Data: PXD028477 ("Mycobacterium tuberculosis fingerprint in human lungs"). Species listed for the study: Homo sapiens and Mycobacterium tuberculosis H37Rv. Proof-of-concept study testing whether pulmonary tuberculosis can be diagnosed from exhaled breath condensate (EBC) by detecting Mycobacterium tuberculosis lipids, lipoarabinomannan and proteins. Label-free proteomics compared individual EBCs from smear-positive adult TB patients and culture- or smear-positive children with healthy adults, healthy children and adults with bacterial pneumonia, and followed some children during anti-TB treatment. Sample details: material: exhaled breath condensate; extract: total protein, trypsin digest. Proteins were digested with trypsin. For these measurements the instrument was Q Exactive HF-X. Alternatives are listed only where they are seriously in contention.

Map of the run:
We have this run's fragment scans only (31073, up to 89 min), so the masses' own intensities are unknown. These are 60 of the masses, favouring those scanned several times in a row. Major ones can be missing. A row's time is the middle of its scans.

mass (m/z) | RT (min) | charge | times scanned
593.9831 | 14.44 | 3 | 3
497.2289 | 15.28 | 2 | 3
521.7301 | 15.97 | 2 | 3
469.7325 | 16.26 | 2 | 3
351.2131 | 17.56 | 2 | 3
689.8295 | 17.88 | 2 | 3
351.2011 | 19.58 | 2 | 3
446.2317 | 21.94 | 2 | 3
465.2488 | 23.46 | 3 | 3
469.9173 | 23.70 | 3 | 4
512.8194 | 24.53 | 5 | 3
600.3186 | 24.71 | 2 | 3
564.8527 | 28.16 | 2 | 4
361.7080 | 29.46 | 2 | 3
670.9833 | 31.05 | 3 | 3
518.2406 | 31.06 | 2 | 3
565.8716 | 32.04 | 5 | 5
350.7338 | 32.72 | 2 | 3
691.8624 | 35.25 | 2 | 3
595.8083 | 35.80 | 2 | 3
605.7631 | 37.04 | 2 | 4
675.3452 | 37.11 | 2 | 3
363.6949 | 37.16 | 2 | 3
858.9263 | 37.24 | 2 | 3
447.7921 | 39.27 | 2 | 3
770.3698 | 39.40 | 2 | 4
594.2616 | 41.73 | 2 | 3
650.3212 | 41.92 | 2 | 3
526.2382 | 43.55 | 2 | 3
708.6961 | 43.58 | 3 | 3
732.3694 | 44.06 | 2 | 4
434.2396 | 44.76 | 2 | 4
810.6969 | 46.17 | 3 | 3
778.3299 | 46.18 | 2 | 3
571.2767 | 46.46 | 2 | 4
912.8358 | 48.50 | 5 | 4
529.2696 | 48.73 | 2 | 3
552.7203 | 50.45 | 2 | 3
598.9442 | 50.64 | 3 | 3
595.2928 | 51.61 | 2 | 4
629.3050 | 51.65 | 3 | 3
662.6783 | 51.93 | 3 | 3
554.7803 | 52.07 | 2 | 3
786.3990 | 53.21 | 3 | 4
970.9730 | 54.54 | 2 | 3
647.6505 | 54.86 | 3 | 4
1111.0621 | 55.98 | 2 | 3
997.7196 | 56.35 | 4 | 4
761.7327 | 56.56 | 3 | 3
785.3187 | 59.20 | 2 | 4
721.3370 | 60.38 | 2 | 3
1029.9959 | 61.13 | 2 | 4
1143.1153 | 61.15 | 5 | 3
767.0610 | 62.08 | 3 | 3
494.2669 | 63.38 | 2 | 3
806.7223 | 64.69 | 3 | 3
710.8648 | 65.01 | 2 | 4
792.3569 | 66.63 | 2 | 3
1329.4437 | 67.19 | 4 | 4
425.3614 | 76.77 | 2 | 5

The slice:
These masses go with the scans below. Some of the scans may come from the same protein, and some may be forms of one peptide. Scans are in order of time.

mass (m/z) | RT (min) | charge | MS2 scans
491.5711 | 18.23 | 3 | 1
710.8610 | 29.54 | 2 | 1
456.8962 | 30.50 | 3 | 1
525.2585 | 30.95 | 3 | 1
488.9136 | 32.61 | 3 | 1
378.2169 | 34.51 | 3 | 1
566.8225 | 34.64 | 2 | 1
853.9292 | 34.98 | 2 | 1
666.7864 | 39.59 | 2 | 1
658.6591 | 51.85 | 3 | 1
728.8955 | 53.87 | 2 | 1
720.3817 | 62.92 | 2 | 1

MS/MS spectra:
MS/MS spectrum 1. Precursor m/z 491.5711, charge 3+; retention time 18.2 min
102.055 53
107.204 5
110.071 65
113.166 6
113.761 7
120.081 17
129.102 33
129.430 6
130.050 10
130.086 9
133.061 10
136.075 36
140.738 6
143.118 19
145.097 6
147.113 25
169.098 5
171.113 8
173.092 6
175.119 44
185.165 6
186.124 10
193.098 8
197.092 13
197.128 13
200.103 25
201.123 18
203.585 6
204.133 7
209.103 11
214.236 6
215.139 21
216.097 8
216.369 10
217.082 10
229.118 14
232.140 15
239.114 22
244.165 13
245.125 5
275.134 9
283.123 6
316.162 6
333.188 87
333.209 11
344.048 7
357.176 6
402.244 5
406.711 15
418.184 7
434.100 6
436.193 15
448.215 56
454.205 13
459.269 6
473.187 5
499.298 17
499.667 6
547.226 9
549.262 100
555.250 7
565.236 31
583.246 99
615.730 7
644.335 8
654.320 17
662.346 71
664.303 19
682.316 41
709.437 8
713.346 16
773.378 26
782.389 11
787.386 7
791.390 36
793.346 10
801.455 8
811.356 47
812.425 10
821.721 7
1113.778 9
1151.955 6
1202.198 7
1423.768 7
Suggested sequence: HTGGTEVELTDTGR, secure, 99%
Protein: Acid phosphatase (gpm2, Q6MWZ7, Mycobacterium tuberculosis)
Fragment assignments:
549.262,y5
583.246,b6
333.188,y3
662.346,y6
110.071,immonium H
448.215,y4
102.055,immonium E
811.356,b8
175.119,y1
682.316,b7
791.390,y7
565.236,b6-H2O
773.378,y7-H2O
239.114,b2
215.139,int. LT
664.303,b7-H2O
201.123,int. EV-CO
654.320,a7
232.140,y2
436.193,b5-H2O
229.118,int. EV
197.128,int. LT-H2O
454.205,b5
793.346,b8-H2O
217.082,int. TD
275.134,y5^2
216.097,y4-NH3^2
644.335,y6-H2O
555.250,a6
316.162,y3-NH3
283.123,b6-H2O^2

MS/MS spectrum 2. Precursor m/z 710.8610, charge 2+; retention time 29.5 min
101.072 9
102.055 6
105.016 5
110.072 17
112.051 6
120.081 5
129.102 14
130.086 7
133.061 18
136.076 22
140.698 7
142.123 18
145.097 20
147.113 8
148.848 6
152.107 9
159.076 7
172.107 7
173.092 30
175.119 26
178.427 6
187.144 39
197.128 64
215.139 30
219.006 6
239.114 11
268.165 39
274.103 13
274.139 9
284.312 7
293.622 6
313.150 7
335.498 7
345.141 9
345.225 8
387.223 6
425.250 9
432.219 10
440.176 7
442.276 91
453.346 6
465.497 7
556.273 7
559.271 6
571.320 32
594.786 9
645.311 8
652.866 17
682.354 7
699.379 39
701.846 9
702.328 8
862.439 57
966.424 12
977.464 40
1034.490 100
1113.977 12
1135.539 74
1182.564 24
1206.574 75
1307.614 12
Suggested sequence: LTATGDYQEPGLR, probable, 90%
Protein: Peroxynitrite isomerase 2 (Rv0813c, P9WFG9, Mycobacterium tuberculosis)
Fragment assignments:
1034.490,y9
442.276,y4
1206.574,y11
1135.539,y10
197.128,b2-H2O
862.439,y7
977.464,y8
187.144,a2
699.379,y6
268.165,b3-H2O
571.320,y5
173.092,int. TA
215.139,b2
175.119,y1
136.076,immonium Y
145.097,int. TA-CO
274.103,int. TGD
1307.614,y12
101.072,immonium Q
701.846,parent-H2O^2
274.139,int. TAT
345.141,int. ATGD
594.786,y11-H2O^2
425.250,y4-NH3
645.311,y12-H2O^2
345.225,y3
682.354,y6-NH3
159.076,int. TG
559.271,b6
102.055,immonium E
387.223,b4

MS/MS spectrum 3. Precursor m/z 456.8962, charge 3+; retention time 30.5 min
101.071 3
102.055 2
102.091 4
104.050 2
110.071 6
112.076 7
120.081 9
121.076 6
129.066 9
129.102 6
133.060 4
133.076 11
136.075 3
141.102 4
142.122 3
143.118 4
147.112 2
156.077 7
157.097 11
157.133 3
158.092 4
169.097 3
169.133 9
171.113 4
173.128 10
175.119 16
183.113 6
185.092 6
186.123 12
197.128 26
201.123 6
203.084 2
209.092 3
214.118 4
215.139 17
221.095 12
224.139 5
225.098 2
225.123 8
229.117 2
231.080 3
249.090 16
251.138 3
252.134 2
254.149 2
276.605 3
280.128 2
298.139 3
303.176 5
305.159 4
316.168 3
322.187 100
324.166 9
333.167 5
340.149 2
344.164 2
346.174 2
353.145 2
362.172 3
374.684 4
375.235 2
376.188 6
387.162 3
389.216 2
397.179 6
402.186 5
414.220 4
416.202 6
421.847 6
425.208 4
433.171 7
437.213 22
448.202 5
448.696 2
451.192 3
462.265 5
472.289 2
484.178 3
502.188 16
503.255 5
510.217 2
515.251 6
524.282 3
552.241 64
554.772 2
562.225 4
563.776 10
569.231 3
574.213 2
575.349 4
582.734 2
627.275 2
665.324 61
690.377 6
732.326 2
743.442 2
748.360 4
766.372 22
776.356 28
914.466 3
Suggested sequence: EIPDSHDLSSLR, probable, 90%
Protein: Acetyl-coenzyme A synthetase (acsA, P9WQD1, Mycobacterium tuberculosis)
Fragment assignments:
215.139,a2
175.119,y1
563.776,y10^2
225.123,b2-H2O
690.377,y6
376.188,y10^3
110.071,immonium H
515.251,y9^2
462.265,y4
575.349,y5
414.220,y7^2
158.092,y1-NH3
914.466,y8
375.235,y3
102.055,a1
554.772,y10-H2O^2

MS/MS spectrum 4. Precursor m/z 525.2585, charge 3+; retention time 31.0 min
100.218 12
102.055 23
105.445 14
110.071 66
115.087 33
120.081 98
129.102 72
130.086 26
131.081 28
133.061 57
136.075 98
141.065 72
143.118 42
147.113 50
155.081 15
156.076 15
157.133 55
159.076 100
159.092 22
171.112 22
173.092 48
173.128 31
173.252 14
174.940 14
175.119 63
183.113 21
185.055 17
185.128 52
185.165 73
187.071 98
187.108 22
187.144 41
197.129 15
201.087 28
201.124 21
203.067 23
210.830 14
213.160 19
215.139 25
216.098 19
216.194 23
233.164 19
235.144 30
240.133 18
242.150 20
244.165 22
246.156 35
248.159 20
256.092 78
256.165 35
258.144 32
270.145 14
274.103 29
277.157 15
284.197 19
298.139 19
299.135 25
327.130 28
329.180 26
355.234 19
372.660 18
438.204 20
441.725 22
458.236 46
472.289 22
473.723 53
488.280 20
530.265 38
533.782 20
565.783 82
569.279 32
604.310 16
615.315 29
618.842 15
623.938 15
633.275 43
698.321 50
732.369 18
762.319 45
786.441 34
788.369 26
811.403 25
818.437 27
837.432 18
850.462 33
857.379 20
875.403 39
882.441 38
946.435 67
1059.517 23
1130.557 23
Suggested sequence: ADSAVALALEHM(+15.99)SSR, secure, 99%
Protein: Acid phosphatase (gpm2, Q6MWZ7, Mycobacterium tuberculosis)
Fragment assignments:
159.076,a2
187.071,b2
565.783,y10^2
256.092,b3-H2O
946.435,y8
110.071,immonium H
175.119,y1
473.723,y8^2
698.321,y6-CH4SO
762.319,y6
633.275,y5
875.403,y7
882.441,y8-CH4SO
530.265,y9^2
256.165,int. ALA
258.144,int. SAV
569.279,y5-CH4SO
615.315,y11^2
274.103,b3
327.130,b4-H2O
329.180,int. SAVA
811.403,y7-CH4SO
1059.517,y9
102.055,immonium E
1130.557,y10
441.725,y8-CH4SO^2
438.204,y7^2
242.150,int. AVA
533.782,y10-CH4SO^2
355.234,int. AVAL
284.197,int. VAL
372.660,y6-H2O^2
240.133,int. SAV-H2O

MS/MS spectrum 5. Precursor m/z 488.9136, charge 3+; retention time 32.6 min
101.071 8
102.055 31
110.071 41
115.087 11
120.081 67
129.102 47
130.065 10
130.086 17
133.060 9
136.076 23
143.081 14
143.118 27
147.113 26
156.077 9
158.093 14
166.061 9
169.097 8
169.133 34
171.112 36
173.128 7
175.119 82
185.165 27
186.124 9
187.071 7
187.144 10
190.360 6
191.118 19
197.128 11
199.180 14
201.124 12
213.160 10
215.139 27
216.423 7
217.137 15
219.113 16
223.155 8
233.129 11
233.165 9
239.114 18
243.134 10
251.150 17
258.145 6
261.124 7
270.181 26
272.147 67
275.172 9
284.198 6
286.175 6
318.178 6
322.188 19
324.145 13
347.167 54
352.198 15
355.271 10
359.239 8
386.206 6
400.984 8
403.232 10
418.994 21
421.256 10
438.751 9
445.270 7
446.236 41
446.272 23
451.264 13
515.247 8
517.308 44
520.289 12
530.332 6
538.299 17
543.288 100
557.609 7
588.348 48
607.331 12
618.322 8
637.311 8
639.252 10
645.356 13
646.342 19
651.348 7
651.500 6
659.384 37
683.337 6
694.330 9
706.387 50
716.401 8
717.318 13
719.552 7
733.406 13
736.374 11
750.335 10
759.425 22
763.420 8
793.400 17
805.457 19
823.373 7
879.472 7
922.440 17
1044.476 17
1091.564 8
Suggested sequence: VAIHWEGEPVGDR, secure, 99%
Protein: Acetyl-coenzyme A synthetase (acsA, P9WQD1, Mycobacterium tuberculosis)
Fragment assignments:
543.288,y5
175.119,y1
272.147,y5^2
347.167,y3
446.236,y4
110.071,immonium H
171.112,b2
102.055,immonium E
143.118,a2
322.188,int. AIH
793.400,b7
922.440,b8
1044.476,y9
158.093,y1-NH3
607.331,b5
736.374,b6
421.256,b4
284.198,b3
683.337,y12^2
Likely interfering peptide: THLVSPAVAAATAVR/3 at m/z 488.61, with b2 239.114, b3 352.198, y4 446.272, b4 451.264, y5 517.308, b5 538.299, y6 588.348, y7 659.384, b7 706.387, b8 805.457

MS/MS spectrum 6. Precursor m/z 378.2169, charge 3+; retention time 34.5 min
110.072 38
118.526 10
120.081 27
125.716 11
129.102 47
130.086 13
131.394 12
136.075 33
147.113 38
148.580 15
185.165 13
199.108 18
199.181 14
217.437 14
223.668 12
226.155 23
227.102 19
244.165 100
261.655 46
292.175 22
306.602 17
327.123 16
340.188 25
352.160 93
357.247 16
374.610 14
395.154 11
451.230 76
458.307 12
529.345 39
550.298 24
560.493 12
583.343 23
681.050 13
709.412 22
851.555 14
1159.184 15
Suggested sequence: DVHVVPELPK, secure, 99%
Protein: Acetyl-coenzyme A synthetase (acsA, P9WQD1, Mycobacterium tuberculosis)
Fragment assignments:
244.165,y2
352.160,b3
451.230,b4
129.102,y1-H2O
147.113,y1
110.072,immonium H
340.188,int. PEL
550.298,b5
583.343,y5
226.155,y2-H2O
292.175,y5^2
227.102,int. PE
199.108,int. PE-CO
357.247,y3
130.086,y1-NH3

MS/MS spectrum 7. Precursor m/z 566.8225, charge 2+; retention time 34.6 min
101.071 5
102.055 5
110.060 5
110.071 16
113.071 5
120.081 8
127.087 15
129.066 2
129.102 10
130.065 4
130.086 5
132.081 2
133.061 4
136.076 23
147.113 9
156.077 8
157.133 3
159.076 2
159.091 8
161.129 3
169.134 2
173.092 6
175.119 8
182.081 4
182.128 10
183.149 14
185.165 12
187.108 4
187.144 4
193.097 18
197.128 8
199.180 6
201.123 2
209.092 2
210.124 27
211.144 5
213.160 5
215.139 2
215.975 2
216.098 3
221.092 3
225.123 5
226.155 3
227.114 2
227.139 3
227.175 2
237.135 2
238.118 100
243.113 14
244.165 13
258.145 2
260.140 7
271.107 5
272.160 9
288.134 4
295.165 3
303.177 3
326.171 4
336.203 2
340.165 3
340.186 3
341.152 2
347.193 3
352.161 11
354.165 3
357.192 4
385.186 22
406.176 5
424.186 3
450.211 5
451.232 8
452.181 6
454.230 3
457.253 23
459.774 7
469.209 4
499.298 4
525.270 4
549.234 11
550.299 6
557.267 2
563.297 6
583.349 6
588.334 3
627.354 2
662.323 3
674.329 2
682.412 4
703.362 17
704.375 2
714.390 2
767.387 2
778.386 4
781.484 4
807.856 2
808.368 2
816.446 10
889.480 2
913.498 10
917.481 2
The same neutral mass as scan 6, at another charge and at about the same time. The peaks in common include that scan's b3, b4, b5, y1, y2 and y5.
Suggested sequence: DVHVVPELPK, probable, 90%
Protein: Acetyl-coenzyme A synthetase (acsA, P9WQD1, Mycobacterium tuberculosis)
Fragment assignments:
110.071,immonium H
244.165,y2
352.161,b3
129.102,y1-H2O
147.113,y1
451.232,b4
459.774,y8^2
583.349,y5
550.299,b5
102.055,immonium E
130.086,y1-NH3
682.412,y6
781.484,y7
187.108,a2
226.155,y2-H2O
227.139,y2-NH3
889.480,b8
Likely interfering peptide: GYPIDQLAEK/2 at m/z 567.29, with b2 221.092, y3 347.193, y5 588.334, y6 703.362, y7 816.446, y8 913.498

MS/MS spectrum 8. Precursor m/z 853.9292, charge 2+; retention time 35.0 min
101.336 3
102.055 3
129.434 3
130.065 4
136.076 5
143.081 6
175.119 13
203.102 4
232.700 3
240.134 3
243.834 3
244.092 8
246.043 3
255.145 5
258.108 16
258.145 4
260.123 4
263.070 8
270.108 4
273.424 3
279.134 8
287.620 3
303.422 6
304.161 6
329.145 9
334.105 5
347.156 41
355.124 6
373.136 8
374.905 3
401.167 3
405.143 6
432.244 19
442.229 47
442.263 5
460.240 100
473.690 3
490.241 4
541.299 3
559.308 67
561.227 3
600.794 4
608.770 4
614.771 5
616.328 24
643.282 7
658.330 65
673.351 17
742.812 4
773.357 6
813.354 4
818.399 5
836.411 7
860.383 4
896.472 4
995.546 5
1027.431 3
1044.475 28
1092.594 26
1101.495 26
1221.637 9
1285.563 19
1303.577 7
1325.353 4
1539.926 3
Suggested sequence: none found

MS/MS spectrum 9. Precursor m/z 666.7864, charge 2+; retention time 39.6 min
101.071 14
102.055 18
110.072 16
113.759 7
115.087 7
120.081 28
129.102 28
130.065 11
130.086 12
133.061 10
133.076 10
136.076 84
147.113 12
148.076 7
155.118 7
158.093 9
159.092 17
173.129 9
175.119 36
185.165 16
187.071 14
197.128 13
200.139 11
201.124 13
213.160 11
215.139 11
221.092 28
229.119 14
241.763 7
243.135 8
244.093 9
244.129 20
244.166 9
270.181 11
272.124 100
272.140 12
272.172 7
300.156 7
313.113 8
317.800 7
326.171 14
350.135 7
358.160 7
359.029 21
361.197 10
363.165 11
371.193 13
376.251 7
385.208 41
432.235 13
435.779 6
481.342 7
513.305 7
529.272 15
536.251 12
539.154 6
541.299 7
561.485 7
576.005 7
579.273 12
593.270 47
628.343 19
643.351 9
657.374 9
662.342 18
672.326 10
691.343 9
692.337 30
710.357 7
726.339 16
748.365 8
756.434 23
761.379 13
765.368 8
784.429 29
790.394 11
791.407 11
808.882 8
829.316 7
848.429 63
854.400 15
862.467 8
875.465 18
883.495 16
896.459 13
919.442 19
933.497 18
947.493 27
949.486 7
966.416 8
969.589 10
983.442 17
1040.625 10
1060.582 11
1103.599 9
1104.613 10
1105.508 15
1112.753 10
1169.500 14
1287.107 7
Suggested sequence: YGEEQFM(+15.99)AWR, secure, 99%
Protein: 2,3-bisphosphoglycerate-dependent phosphoglycerate mutase (gpmA, P9WIC9, Mycobacterium tuberculosis)
Fragment assignments:
136.076,immonium Y
175.119,y1
221.092,b2
120.081,immonium F
919.442,y7-CH4SO
102.055,immonium E
662.342,y5-CH4SO
983.442,y7
159.092,immonium W
726.339,y5
854.400,y6
1105.508,y9-CH4SO
1169.500,y9
101.071,immonium Q
432.235,y3
579.273,y4
790.394,y6-CH4SO
361.197,y2
158.093,y1-NH3
966.416,y7-NH3
350.135,b3

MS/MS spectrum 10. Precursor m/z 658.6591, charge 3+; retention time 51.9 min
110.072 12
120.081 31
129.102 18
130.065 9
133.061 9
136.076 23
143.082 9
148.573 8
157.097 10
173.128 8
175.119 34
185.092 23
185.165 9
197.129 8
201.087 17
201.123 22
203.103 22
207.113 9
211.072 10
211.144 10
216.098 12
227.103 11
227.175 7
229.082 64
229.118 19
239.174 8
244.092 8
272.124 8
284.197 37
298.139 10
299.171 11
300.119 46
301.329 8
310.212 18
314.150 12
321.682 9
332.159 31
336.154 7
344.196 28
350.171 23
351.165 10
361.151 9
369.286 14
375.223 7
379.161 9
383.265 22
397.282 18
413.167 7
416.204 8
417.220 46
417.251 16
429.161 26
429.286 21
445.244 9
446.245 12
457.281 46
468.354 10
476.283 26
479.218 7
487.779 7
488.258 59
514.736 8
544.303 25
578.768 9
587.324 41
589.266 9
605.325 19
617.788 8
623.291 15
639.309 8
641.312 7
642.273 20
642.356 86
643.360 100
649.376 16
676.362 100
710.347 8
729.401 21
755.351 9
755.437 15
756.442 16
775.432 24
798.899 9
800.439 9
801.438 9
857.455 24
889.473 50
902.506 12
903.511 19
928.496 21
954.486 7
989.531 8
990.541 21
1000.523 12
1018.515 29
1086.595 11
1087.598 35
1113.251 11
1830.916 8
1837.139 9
Suggested sequence: GGTYLDPEAAAAGAAAVAGQGR, probable, 90%
Protein: 2,3-bisphosphoglycerate-dependent phosphoglycerate mutase (gpmA, P9WIC9, Mycobacterium tuberculosis)
Fragment assignments:
488.258,y5
417.220,y4
587.324,y6
175.119,y1
857.455,y10
136.076,immonium Y
729.401,y8
928.496,y11
216.098,b3
351.165,a4
361.151,b4-H2O
589.266,b6-H2O
379.161,b4
800.439,y9
Likely interfering peptide: VEPSFLPGVVDR/2 at m/z 657.86, with b2 229.118, y6 642.356, y7 755.437, y8 902.506, y10 1086.595

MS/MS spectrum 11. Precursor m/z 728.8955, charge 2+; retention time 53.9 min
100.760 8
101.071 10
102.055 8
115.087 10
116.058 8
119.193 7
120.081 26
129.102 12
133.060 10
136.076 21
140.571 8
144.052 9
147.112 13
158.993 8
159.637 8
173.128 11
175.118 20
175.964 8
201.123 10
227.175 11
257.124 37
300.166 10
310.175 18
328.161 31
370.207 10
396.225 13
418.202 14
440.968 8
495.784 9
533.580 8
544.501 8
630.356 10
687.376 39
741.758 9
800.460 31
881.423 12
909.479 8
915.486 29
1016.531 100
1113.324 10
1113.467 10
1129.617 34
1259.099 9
Suggested sequence: AANALTDLGLVAGDR, probable, 90%
Protein: Acetyl-coenzyme A synthetase (acsA, P9WQD1, Mycobacterium tuberculosis)
Fragment assignments:
1016.531,y10
687.376,y7
257.124,b3
1129.617,y11
800.460,y8
328.161,b4
915.486,y9
175.118,y1
418.202,y4
370.207,int. ANAL
630.356,y6
300.166,a4
115.087,a2

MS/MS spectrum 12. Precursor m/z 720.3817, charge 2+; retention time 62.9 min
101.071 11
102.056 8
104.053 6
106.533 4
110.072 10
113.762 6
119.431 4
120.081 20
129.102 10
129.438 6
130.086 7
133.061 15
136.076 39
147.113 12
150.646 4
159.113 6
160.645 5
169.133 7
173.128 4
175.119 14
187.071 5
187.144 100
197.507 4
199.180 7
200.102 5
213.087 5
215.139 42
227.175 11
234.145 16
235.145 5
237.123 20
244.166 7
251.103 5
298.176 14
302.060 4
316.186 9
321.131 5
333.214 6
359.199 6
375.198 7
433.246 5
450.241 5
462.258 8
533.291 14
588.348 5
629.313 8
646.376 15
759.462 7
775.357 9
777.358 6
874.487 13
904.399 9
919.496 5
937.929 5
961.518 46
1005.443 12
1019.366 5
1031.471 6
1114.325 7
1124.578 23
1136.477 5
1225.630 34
Suggested sequence: TLTYSDLLAEVSK, probable, 90%
Protein: Acetyl-coenzyme A synthetase (acsA, P9WQD1, Mycobacterium tuberculosis)
Fragment assignments:
187.144,a2
961.518,y9
215.139,b2
136.076,immonium Y
1225.630,y11
1124.578,y10
234.145,y2
646.376,y6
533.291,y5
298.176,b3-H2O
874.487,y8
147.113,y1
227.175,int. LL
129.102,y1-H2O
316.186,b3
102.056,immonium E
462.258,y4
759.462,y7
130.086,y1-NH3
199.180,int. LL-CO
333.214,y3
251.103,int. YS

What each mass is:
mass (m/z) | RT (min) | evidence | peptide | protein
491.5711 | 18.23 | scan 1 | HTGGTEVELTDTGR | gpm2
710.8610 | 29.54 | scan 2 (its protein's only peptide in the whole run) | LTATGDYQEPGLR | Rv0813c (rests on one peptide)
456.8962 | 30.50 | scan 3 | EIPDSHDLSSLR | acsA
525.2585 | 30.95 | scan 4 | ADSAVALALEHM(+15.99)SSR | gpm2
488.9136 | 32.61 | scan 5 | VAIHWEGEPVGDR | acsA
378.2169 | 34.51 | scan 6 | DVHVVPELPK | acsA
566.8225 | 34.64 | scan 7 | DVHVVPELPK | acsA
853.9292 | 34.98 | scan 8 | no label | -
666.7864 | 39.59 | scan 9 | YGEEQFM(+15.99)AWR | gpmA
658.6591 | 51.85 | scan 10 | GGTYLDPEAAAAGAAAVAGQGR | gpmA
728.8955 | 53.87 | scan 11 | AANALTDLGLVAGDR | acsA
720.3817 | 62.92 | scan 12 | TLTYSDLLAEVSK | acsA

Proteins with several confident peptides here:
- Scans 1 and 4: 2 peptides of Acid phosphatase (gpm2, Q6MWZ7, Mycobacterium tuberculosis). These scans cover residues 24-37 and 126-140 of its 203 residues.
- Scans 3, 5, 6, 7, 11 and 12: 5 peptides of Acetyl-coenzyme A synthetase (acsA, P9WQD1, Mycobacterium tuberculosis). These scans cover residues 92-104, 106-133, 370-381 and 603-612 of its 651 residues.
- Scans 9 and 10: 2 peptides of 2,3-bisphosphoglycerate-dependent phosphoglycerate mutase (gpmA, P9WIC9, Mycobacterium tuberculosis). These scans cover residues 108-117 and 227-248 of its 249 residues.